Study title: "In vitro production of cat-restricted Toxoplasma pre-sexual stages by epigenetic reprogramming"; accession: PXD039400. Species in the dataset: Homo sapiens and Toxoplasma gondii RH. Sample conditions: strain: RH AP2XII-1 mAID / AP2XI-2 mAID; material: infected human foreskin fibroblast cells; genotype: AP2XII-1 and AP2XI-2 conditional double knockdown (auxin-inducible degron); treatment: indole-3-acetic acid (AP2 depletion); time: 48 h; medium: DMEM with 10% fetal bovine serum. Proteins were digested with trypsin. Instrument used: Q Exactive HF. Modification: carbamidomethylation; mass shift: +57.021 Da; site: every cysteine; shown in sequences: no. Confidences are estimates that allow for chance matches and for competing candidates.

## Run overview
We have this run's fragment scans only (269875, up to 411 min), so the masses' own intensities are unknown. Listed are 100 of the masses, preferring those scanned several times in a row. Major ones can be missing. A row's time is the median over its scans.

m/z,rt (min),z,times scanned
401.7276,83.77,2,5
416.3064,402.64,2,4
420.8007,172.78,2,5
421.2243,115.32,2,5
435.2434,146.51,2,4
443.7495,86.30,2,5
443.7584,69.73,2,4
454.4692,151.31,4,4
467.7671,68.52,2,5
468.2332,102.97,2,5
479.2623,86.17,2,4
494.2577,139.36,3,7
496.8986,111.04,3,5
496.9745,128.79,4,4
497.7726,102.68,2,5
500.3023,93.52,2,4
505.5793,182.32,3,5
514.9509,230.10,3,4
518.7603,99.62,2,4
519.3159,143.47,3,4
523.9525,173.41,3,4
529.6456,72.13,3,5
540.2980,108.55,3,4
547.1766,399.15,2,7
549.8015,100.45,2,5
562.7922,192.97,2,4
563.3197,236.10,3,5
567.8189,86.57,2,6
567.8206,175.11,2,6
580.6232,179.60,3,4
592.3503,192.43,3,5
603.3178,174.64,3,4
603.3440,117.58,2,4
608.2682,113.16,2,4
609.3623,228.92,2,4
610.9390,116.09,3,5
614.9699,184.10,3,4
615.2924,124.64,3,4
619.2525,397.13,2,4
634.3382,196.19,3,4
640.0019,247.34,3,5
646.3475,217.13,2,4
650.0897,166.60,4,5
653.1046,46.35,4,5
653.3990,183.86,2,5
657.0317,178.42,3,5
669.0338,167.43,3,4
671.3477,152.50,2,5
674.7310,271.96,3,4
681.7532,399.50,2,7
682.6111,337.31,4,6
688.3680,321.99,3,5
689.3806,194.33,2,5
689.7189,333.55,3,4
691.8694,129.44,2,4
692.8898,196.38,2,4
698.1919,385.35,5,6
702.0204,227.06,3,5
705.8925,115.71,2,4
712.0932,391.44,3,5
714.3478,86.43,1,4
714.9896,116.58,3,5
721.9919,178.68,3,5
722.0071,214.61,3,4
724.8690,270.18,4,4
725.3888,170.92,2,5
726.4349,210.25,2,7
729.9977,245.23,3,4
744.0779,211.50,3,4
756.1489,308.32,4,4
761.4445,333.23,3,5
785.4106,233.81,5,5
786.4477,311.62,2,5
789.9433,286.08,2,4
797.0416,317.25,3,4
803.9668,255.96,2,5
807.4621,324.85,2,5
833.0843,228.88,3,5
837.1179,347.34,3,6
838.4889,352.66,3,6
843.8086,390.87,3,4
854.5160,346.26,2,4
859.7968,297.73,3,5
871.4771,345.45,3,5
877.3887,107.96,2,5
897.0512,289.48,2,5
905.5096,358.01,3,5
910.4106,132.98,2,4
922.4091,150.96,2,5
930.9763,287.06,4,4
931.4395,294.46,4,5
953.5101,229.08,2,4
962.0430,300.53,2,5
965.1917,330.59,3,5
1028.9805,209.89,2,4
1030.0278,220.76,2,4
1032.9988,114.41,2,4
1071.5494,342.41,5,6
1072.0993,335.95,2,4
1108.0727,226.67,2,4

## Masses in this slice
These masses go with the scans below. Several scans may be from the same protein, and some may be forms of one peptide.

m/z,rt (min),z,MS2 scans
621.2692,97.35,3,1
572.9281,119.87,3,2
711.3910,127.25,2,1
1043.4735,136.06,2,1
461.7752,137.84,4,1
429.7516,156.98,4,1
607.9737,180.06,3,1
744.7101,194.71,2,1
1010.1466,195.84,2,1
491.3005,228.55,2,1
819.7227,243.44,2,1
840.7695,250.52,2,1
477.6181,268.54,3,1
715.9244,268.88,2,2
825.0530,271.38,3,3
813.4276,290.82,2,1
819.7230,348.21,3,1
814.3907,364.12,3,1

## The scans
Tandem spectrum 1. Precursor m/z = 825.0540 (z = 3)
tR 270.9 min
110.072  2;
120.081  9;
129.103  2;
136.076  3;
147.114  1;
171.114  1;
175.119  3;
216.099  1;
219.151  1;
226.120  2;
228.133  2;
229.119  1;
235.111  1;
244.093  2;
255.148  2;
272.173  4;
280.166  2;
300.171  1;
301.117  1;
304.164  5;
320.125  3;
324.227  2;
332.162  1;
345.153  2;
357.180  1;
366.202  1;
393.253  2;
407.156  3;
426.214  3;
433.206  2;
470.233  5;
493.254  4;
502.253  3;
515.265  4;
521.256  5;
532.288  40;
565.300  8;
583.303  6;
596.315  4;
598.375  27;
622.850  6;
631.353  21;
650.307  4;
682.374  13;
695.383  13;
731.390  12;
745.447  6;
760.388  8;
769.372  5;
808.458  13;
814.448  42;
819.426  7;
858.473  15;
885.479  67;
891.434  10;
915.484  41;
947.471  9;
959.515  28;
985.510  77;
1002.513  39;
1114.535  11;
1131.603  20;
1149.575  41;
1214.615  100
Best hit: DMIEM[Oxidation]IVHGM[Oxidation]EGIPQEVIDER
Match confidence: 65%
Close rivals: DM[Oxidation]IEMIVHGM[Oxidation]EGIPQEVIDER (confidence 15%); DM[Oxidation]IEM[Oxidation]IVHGMEGIPQEVIDER (confidence 10%)
Fragment annotation, assuming the first: {"y8": 985.510, "y5": 631.353, "y6": 760.388, "y2": 304.164, "y8++": 493.254, "y1": 175.119, "H immonium": 110.072, "a3": 332.162}

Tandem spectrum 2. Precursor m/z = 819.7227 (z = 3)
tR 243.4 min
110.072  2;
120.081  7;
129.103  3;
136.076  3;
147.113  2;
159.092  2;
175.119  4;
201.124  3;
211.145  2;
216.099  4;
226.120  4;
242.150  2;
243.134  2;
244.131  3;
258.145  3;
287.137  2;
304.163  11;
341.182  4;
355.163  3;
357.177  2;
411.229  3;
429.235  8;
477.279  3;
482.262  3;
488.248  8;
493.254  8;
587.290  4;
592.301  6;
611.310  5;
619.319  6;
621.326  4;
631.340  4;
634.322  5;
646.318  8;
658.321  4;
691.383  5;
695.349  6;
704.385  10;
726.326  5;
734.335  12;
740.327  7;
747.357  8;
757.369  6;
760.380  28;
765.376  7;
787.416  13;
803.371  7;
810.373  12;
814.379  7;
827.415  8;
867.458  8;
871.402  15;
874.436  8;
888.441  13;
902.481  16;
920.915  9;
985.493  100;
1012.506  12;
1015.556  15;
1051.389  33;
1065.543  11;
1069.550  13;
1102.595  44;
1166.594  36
Best hit: DMIEMIVHGM[Oxidation]EGIPQEVIDER
Match confidence: 65%
Close rivals: DMIEM[Oxidation]IVHGMEGIPQEVIDER (confidence 15%); DM[Oxidation]IEMIVHGMEGIPQEVIDER (confidence 5%)
Fragment annotation, assuming the first: {"y8": 985.493, "y6": 760.380, "y7-NH3": 871.402, "y7": 888.441, "y2": 304.163, "y8++": 493.254, "b7-H2O": 814.379, "y11-NH3++": 634.322, "y1": 175.119, "y5": 631.340, "int(PQE)": 355.163, "H immonium": 110.072, "int(QEV)": 357.177, "y2-NH3": 287.137}

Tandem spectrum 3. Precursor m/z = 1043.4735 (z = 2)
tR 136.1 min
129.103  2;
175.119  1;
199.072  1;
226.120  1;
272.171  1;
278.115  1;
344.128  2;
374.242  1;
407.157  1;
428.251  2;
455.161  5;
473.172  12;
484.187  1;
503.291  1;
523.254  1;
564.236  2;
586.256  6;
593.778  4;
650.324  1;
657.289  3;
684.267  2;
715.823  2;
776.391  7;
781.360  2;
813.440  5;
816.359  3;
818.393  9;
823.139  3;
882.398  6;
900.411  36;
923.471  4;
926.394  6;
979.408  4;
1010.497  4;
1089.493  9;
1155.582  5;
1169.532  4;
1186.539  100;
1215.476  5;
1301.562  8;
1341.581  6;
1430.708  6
Best hit: QTADENGSYQNVQM[Oxidation]EKAR via the M+1 peak
Match confidence: 30%
Close rivals: something else (confidence 70%)
Fragment annotation: {"y5": 650.324, "y4": 503.291, "y1": 175.119}

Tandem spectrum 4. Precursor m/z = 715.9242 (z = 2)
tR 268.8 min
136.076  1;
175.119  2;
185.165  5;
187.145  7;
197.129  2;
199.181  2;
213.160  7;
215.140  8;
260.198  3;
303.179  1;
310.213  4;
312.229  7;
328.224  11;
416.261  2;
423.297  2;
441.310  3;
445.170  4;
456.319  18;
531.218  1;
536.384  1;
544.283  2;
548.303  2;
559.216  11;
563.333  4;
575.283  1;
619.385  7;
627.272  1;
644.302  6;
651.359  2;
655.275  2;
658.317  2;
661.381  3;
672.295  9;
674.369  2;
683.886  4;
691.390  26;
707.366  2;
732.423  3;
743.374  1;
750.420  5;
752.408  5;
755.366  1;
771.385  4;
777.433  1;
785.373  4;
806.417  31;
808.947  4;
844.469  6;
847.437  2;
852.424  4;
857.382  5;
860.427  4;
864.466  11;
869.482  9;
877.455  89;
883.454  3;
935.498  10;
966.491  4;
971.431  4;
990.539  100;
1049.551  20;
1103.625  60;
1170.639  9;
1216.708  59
Best hit: TILLLADQFLQR
Match confidence: 99%
Fragment annotation: {"y8": 990.539, "y7": 877.455, "y9": 1103.625, "y10": 1216.708, "y6": 806.417, "y5": 691.390, "b3": 328.224, "b2": 215.140, "a2": 187.145, "b3-H2O": 310.213, "y7-NH3": 860.427, "y4": 563.333, "b4": 441.310, "b4-H2O": 423.297, "y5-NH3": 674.369, "y3": 416.261, "y1": 175.119, "b2-H2O": 197.129, "y2": 303.179, "b5-H2O": 536.384}

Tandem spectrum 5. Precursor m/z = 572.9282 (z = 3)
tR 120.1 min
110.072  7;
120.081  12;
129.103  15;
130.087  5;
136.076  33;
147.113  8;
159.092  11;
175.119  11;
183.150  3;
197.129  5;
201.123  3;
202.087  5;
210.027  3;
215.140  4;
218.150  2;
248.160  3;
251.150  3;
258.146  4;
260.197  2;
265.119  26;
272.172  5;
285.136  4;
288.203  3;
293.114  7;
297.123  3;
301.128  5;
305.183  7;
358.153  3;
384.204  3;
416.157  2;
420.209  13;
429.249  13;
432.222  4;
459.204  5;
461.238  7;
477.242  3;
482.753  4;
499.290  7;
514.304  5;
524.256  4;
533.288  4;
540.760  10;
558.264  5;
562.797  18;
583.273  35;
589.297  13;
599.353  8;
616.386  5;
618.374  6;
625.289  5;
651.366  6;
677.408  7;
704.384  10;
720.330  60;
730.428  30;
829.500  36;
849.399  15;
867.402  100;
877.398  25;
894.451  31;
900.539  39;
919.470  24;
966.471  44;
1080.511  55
Best hit: YETGWNVFHYDSAK
Match confidence: 99%
Fragment annotation: {"y7": 867.402, "y6": 720.330, "y9": 1080.511, "y8": 966.471, "y5": 583.273, "Y immonium": 136.076, "a2": 265.119, "y1-H2O": 129.103, "y4": 420.209, "F immonium": 120.081, "W immonium": 159.092, "y9++": 540.760, "y1": 147.113, "H immonium": 110.072, "b2": 293.114, "y3": 305.183, "y1-NH3": 130.087, "y10-NH3++": 625.289, "int(WN)": 301.128, "int(FH)": 285.136, "y2-NH3": 201.123, "int(GWN)": 358.153, "int(VFH)": 384.204, "int(HYD)": 416.157, "y2": 218.150}

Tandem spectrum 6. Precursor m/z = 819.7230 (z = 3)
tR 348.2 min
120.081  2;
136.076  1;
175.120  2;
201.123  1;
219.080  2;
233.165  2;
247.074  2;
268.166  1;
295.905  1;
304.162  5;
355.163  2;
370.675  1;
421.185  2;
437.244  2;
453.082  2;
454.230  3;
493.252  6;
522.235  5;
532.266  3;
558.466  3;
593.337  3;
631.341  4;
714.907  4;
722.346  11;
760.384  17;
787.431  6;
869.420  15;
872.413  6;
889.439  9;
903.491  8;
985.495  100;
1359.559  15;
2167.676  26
Best hit: DMIEM[Oxidation]IVHGMEGIPQEVIDER
Match confidence: 50%
Close rivals: DMIEMIVHGM[Oxidation]EGIPQEVIDER (confidence 40%)
Fragment annotation, assuming the first: {"y8": 985.495, "y6": 760.384, "b12": 1359.559, "y8++": 493.252, "y2": 304.162, "y5": 631.341, "int(PQEV)": 454.230, "y4": 532.266, "y1": 175.120, "a2": 219.080, "b2": 247.074, "int(PQE)": 355.163, "int(GIP)": 268.166}
Looks chimeric with: FIPPEIGVLQSLQYFSITCNK (3+, m/z 818.77): y3 421.185, y4 522.235, y6 722.346, y7 869.420

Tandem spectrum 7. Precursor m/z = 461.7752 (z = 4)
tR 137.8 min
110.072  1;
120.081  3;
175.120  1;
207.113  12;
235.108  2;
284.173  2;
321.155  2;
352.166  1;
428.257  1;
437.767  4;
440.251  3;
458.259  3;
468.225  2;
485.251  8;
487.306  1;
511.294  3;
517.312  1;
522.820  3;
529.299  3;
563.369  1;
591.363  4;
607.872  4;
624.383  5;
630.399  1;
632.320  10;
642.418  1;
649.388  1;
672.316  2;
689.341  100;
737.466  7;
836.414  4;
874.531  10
Best hit: KLDTATGLAVHLLQVHK
Match confidence: 99%
Fragment annotation: {"y7": 874.531, "y6": 737.466, "y5": 624.383, "y7++": 437.767, "y11++": 607.872, "b5": 529.299, "y9++": 522.820, "y4": 511.294, "b4": 458.259, "b4-H2O": 440.251, "y2": 284.173, "H immonium": 110.072, "y8++": 487.306, "y12-H2O++": 649.388}
Looks chimeric with: SFGFFYR (2+, m/z 462.22): y1 175.120, b2 235.108, y3 485.251, y4 632.320, y5 689.341, y6 836.414

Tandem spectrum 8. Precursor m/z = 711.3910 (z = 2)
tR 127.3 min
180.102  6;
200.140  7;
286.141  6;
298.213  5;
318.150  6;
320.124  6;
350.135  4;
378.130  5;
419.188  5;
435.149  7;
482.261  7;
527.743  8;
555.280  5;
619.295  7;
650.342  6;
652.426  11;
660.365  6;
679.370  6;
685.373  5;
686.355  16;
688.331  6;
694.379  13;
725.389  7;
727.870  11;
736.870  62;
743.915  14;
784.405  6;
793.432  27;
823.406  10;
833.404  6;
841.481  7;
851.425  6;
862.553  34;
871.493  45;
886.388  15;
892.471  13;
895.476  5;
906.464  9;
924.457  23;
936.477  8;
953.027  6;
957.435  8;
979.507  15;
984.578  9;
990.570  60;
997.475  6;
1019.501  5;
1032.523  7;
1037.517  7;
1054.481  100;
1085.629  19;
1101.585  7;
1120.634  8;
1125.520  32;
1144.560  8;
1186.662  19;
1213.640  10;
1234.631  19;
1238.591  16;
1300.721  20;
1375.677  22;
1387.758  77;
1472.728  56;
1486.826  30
Best hit: KARSCSLSFLPR
Match confidence: 45%
Close rivals: something else (confidence 55%)
Fragment annotation: {"y8": 979.507, "b2": 200.140, "b9": 1037.517, "b9-H2O": 1019.501}
Looks chimeric with: IM[Oxidation]GLDLPSGGHLTHGFYTAK (3+, m/z 711.03): b3 318.150, y4 482.261, y6 686.355, y7 823.406, y8 924.457, y13 1375.677, y14 1472.728

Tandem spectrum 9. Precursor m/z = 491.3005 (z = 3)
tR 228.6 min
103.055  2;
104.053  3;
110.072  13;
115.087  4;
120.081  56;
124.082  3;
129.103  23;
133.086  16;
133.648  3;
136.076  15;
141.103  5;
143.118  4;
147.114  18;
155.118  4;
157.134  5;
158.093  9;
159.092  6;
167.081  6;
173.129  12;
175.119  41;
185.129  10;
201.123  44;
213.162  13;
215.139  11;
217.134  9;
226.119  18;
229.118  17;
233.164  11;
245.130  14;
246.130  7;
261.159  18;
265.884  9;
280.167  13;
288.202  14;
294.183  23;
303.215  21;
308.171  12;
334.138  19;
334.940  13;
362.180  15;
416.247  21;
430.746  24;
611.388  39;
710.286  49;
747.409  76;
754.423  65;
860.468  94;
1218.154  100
Best hit: no reliable match

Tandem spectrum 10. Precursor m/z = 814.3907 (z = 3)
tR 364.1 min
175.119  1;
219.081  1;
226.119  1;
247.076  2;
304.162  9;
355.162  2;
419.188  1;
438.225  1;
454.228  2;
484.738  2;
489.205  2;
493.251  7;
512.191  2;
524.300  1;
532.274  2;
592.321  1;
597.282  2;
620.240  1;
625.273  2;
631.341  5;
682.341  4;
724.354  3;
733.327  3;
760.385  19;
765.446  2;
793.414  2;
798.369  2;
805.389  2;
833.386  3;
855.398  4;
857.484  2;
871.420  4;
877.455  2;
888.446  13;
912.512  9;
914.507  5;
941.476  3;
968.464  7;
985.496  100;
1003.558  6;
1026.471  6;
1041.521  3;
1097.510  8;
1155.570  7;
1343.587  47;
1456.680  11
Best hit: DMIEMIVHGMEGIPQEVIDER
Match confidence: 99%
Fragment annotation: {"y8": 985.496, "b12": 1343.587, "y6": 760.385, "y7": 888.446, "b13": 1456.680, "y2": 304.162, "y8++": 493.251, "y8-NH3": 968.464, "b9": 1026.471, "y5": 631.341, "y7-NH3": 871.420, "int(PQEVID)": 682.341, "y18++": 1041.521, "b6": 733.327, "int(PQE)": 355.162, "y14++": 805.389, "b2": 247.076, "y4": 532.274, "b4": 489.205, "int(PQEV)": 454.228, "y8-NH3++": 484.738, "a2": 219.081, "int(PQ)": 226.119, "b5": 620.240, "y3": 419.188, "y1": 175.119}

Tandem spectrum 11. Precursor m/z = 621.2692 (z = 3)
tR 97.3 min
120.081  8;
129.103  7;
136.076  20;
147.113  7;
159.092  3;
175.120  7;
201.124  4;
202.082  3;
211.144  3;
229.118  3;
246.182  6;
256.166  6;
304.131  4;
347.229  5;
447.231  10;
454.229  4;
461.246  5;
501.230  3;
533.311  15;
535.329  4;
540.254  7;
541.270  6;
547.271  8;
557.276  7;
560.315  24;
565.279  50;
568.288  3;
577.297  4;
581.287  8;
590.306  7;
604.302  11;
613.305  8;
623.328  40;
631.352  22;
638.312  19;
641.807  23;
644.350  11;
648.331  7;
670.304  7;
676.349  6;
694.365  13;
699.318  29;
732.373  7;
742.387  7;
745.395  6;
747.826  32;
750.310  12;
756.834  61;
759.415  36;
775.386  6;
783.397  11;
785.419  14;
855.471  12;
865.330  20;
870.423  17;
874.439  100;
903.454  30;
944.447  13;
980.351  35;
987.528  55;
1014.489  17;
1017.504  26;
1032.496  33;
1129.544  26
Best hit: EGYDDSDREFDWTVK
Match confidence: 99%
Fragment annotation: {"y12++": 756.834, "y12-H2O++": 747.826, "y11++": 699.318, "y10++": 641.807, "Y immonium": 136.076, "y4": 533.311, "F immonium": 120.081, "y1": 147.113, "y5": 648.331, "y1-H2O": 129.103, "y2": 246.182, "y3": 347.229, "W immonium": 159.092}

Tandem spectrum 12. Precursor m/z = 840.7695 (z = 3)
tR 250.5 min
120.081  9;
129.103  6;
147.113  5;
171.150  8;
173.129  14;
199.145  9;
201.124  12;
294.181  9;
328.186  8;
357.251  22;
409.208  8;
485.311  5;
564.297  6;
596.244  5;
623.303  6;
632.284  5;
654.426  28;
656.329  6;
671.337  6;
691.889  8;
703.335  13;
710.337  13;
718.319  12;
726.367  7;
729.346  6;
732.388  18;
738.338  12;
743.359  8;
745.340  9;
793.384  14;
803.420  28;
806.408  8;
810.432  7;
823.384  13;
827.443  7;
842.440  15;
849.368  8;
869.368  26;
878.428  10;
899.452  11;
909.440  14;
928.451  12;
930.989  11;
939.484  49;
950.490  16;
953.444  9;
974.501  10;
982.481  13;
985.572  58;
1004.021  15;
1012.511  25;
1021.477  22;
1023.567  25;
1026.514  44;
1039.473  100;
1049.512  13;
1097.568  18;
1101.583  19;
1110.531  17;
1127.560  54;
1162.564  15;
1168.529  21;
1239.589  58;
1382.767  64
Best hit: VVEWFFSNEPGKDPSFPTVPIK
Match confidence: 90%
Fragment annotation: {"y13": 1382.767, "y9": 985.572, "y6": 654.426, "y3": 357.251, "y18++": 1004.021, "b17++": 982.481, "b2": 199.145, "F immonium": 120.081, "b3": 328.186, "y13++": 691.889, "a2": 171.150, "y1-H2O": 129.103, "y1": 147.113}
Looks chimeric with: TVLSANADHMAQIEGLMDDVDFK (3+, m/z 840.73): b2 201.124, y2 294.181, y3 409.208, y5 623.303, y6 738.338, y7 869.368, b9 909.440, y9 1039.473, y10 1168.529, b12 1239.589

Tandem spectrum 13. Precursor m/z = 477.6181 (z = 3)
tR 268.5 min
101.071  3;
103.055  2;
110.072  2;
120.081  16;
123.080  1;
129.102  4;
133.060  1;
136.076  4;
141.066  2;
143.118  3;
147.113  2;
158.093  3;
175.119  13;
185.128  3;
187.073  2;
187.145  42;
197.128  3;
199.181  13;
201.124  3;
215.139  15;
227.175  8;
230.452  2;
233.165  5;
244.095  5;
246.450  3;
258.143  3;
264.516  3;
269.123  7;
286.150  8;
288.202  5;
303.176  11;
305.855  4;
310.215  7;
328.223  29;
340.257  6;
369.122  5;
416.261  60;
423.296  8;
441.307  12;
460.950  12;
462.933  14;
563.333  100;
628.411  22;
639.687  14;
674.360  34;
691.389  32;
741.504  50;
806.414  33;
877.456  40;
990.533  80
The same neutral mass as scan 4, in a different charge state and at about the same time. The peaks in common include scan 4's y1, y2, y3, y4, y5, y6, y7 and y8.
Best hit: TILLLADQFLQR
Match confidence: 99%
Fragment annotation: {"y4": 563.333, "y8": 990.533, "y3": 416.261, "a2": 187.145, "y7": 877.456, "y5-NH3": 674.360, "y6": 806.414, "y5": 691.389, "b3": 328.223, "F immonium": 120.081, "b2": 215.139, "int(IL-CO)": 199.181, "y1": 175.119, "b4": 441.307, "y2": 303.176, "y2-NH3": 286.150, "int(IL)": 227.175, "b4-H2O": 423.296, "b3-H2O": 310.215, "int(ILL)": 340.257, "int(DQ)": 244.095, "Q immonium": 101.071, "b2-H2O": 197.128, "int(LA)": 185.128, "y1-NH3": 158.093, "int(AD)": 187.073}

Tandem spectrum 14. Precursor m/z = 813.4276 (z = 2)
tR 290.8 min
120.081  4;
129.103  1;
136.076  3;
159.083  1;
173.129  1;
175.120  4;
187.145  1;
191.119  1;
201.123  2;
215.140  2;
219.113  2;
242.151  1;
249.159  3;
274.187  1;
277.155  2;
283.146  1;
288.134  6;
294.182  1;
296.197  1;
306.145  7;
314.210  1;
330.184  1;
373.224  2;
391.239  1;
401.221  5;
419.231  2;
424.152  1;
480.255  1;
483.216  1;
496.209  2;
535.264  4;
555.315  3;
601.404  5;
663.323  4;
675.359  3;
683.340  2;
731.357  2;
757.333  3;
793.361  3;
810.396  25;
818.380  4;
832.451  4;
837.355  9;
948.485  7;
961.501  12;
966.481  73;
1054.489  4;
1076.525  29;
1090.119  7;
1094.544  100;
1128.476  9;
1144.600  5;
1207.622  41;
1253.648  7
Best hit: AFSLIQGVFQCISR
Match confidence: 99%
Fragment annotation: {"y9": 1094.544, "y8": 966.481, "y10": 1207.622, "y9-H2O": 1076.525, "y6": 810.396, "y8-H2O": 948.485, "b3": 306.145, "b3-H2O": 288.134, "b4-H2O": 401.221, "y5": 663.323, "y4": 535.264, "y1": 175.120, "F immonium": 120.081, "y6-NH3": 793.361, "b4": 419.231, "b2": 219.113, "int(SL)": 201.123, "a2": 191.119, "int(IQ)": 242.151, "int(SLI)": 314.210, "int(SL-CO)": 173.129, "int(SLI-H2O)": 296.197}

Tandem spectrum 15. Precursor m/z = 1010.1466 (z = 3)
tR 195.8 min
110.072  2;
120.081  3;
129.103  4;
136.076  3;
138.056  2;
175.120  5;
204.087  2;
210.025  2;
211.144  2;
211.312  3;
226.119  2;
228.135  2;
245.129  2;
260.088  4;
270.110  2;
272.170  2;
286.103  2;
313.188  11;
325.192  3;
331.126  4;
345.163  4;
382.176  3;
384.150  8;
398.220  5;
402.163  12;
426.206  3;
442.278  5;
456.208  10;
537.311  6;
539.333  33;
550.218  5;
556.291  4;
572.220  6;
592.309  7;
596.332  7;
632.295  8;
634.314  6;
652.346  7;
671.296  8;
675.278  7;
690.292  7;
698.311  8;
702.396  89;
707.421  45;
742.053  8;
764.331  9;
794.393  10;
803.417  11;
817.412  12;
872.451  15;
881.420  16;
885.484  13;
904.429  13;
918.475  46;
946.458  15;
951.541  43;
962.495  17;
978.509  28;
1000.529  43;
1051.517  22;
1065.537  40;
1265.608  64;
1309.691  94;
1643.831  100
Best hit: no reliable match
Part of the spectrum fits: SGDAAMVNMEPSKPM[Oxidation]VVEAFTDYPPLGR (3+, m/z 1009.14): y1 175.120, b3 260.088, b4 331.126, b5 402.163, y4 442.278, y5 539.333, y6 702.396, y9 1065.537, y11 1265.608

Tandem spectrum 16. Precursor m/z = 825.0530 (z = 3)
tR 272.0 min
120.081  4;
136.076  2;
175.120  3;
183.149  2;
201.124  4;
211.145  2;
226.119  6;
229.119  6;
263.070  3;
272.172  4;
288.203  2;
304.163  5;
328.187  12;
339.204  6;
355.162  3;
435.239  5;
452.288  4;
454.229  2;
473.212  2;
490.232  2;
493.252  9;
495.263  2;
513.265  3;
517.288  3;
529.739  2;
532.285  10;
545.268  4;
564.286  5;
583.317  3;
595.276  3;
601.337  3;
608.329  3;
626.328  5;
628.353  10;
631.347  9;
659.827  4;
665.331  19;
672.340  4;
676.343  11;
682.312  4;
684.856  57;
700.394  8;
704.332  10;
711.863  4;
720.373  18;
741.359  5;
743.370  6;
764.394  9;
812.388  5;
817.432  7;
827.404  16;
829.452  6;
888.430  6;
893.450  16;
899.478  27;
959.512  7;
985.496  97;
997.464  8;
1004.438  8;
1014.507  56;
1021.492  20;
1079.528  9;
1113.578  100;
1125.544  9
Relative to scan 10, this peptide measures about 31.99 Da heavier. Recurring here: that scan's y1, y2, y5, y8 and y8++.
Best hit: DM[Oxidation]IEM[Oxidation]IVHGMEGIPQEVIDER
Match confidence: 60%
Close rivals: DM[Oxidation]IEMIVHGM[Oxidation]EGIPQEVIDER (confidence 20%); DMIEM[Oxidation]IVHGM[Oxidation]EGIPQEVIDER (confidence 5%)
Fragment annotation, assuming the first: {"y8": 985.496, "y5": 631.347, "y8++": 493.252, "y2": 304.163, "y1": 175.120, "b2": 263.070, "b9++": 529.739}

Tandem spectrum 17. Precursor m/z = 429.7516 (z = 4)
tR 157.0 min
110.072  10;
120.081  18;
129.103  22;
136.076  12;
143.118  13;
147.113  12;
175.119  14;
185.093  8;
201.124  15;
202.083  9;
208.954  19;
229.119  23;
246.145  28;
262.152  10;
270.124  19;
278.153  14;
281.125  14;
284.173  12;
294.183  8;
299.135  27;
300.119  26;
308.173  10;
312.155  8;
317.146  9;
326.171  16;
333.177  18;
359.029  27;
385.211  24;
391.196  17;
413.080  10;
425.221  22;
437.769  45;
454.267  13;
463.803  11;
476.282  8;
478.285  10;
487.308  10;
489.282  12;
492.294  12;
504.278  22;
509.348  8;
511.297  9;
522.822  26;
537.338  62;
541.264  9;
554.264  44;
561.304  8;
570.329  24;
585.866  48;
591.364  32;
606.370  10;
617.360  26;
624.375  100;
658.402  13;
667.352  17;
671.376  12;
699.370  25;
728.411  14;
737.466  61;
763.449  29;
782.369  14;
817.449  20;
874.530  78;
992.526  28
Compared with scan 7, this peptide measures about 128.09 Da lighter. Shared peaks include that scan's y2, y4, y6, y7, y7++, y8++ and y9++.
Best hit: LDTATGLAVHLLQVHK
Match confidence: 99%
Fragment annotation: {"y7": 874.530, "y6": 737.466, "y7++": 437.769, "y9++": 522.822, "b2": 229.119, "y1-H2O": 129.103, "a2": 201.124, "y12++": 658.402, "int(HLLQ)": 492.294, "y2": 284.173, "y1": 147.113, "H immonium": 110.072, "y8++": 487.308, "int(AVH)": 308.173, "y4": 511.297, "b6-H2O": 541.264, "b3-H2O": 312.155}

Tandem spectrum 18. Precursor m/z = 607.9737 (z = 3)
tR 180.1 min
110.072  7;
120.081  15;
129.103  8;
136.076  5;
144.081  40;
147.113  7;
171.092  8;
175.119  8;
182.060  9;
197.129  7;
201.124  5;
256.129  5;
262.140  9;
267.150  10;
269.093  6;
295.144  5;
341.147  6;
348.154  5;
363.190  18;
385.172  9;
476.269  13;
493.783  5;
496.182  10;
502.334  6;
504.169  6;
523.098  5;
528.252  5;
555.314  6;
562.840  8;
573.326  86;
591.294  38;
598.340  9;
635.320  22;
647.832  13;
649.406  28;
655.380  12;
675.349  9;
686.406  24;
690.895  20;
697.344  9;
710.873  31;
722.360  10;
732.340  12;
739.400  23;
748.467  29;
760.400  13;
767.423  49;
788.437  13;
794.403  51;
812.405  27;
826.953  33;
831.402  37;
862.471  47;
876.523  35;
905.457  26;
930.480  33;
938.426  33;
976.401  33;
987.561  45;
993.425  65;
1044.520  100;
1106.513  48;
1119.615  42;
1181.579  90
Best hit: TVLDDPEDAVFVRSMK
Match confidence: 55%
Close rivals: something else (confidence 45%)
Fragment annotation: {"y6": 767.423, "F immonium": 120.081, "y12++": 697.344, "y1-H2O": 129.103, "y1": 147.113, "b2": 201.124, "y3-NH3": 348.154}

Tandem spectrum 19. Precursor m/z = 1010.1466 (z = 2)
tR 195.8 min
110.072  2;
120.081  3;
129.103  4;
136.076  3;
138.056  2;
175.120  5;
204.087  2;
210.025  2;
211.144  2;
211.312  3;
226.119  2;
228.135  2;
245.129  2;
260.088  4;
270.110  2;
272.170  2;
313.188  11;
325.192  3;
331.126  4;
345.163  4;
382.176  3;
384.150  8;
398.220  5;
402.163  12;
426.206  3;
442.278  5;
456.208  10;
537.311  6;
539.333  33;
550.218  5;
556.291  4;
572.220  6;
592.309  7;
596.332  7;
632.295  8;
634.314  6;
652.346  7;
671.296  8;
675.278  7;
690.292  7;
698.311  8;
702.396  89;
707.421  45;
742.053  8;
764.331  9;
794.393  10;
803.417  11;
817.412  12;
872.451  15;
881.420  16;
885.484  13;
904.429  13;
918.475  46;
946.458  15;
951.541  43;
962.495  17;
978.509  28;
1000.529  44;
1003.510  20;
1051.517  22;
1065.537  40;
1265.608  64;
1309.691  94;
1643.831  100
Best hit: none found
Part of the spectrum fits: SGDAAMVNMEPSKPM[Oxidation]VVEAFTDYPPLGR (3+, m/z 1009.14): y1 175.120, b3 260.088, b4 331.126, b5 402.163, y4 442.278, y5 539.333, y6 702.396, y9 1065.537, y11 1265.608

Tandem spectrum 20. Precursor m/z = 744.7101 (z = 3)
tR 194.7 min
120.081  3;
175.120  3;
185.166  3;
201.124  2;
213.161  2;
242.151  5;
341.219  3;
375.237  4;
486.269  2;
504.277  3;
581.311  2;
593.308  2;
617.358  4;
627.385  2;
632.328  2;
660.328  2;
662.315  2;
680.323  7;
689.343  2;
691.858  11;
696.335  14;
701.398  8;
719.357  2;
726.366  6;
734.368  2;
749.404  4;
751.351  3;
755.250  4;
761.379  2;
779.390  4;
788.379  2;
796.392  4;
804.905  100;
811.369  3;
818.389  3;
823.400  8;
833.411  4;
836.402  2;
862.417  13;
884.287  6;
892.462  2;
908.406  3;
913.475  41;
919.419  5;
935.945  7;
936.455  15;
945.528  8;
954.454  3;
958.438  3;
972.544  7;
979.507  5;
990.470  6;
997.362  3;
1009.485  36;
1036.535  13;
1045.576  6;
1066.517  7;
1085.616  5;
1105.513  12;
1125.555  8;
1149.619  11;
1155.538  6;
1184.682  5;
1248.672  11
Best hit: VLFFDPETRPDPDEVLQGR via the M+2 peak
Match confidence: 99%
Fragment annotation: {"y14++": 804.905, "y8": 913.475, "y17++": 1009.485, "int(PETRPD)": 696.335, "y15++": 862.417, "y12++": 691.858, "y6": 701.398, "y10": 1125.555, "y16++": 935.945, "int(LQ)": 242.151, "y14-NH3++": 796.392, "F immonium": 120.081, "int(VLQ)": 341.219, "a2": 185.166, "y1": 175.120, "b2": 213.161, "y11-H2O++": 632.328}

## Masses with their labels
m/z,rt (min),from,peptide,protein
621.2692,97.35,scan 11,EGYDDSDREFDWTVK,Casein kinase I (A0A0F7V420)
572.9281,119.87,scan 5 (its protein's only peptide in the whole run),YETGWNVFHYDSAK,Uncharacterized protein (B6K8R4) (rests on one peptide)
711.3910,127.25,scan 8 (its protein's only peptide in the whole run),KARSCSLSFLPR (only a guess),"methylcrotonoyl-CoA carboxylase (V4ZS14), if the peptide is right (rests on one peptide)"
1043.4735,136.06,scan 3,QTADENGSYQNVQM[Oxidation]EKAR via the M+1 peak (only a guess),-
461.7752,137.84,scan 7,KLDTATGLAVHLLQVHK,"Zinc finger (C2H2 type) protein, putative (B9PSE3)"
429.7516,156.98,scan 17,LDTATGLAVHLLQVHK,"Zinc finger (C2H2 type) protein, putative (B9PSE3)"
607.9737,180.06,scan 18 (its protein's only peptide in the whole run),TVLDDPEDAVFVRSMK (uncertain),"LRRC72, if the peptide is right (rests on one peptide)"
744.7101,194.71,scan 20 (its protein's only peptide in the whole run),VLFFDPETRPDPDEVLQGR via the M+2 peak,Uncharacterized protein (V4ZKY3) (rests on one peptide)
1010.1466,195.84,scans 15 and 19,unlabelled,-
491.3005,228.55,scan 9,unlabelled,-
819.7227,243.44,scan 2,DMIEMIVHGM[Oxidation]EGIPQEVIDER (site uncertain),"Zinc finger (C2H2 type) protein, putative (B9PSE3)"
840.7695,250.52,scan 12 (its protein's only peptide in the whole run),VVEWFFSNEPGKDPSFPTVPIK,Uncharacterized protein (V4ZKY3) (rests on one peptide)
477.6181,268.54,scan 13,TILLLADQFLQR,Casein kinase I (A0A0F7V420)
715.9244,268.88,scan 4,TILLLADQFLQR,Casein kinase I (A0A0F7V420)
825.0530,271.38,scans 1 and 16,DMIEM[Oxidation]IVHGM[Oxidation]EGIPQEVIDER (site uncertain),"Zinc finger (C2H2 type) protein, putative (B9PSE3)"
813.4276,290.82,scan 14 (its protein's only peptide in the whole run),AFSLIQGVFQCISR,Uncharacterized protein (B9QLU5) (rests on one peptide)
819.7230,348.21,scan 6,DMIEM[Oxidation]IVHGMEGIPQEVIDER (site uncertain),"Zinc finger (C2H2 type) protein, putative (B9PSE3)"
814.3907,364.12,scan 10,DMIEMIVHGMEGIPQEVIDER,"Zinc finger (C2H2 type) protein, putative (B9PSE3)"

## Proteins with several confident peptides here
- Scans 1, 2, 6, 7, 10, 16 and 17: 3 peptides of Zinc finger (C2H2 type) protein, putative (BN1205_033890, B9PSE3, Toxoplasma gondii). These scans cover residues 45-61 and 75-95 of its 287 residues.
- Scans 4, 11 and 13: 2 peptides of Casein kinase I (BN1205_083180, A0A0F7V420, Toxoplasma gondii). These scans cover residues 125-136 and 302-316 of its 432 residues.
- Scans 12 and 20: 2 peptides of Uncharacterized protein (BN1205_046245, V4ZKY3, Toxoplasma gondii). These scans cover residues 18-36 and 278-299 of its 666 residues.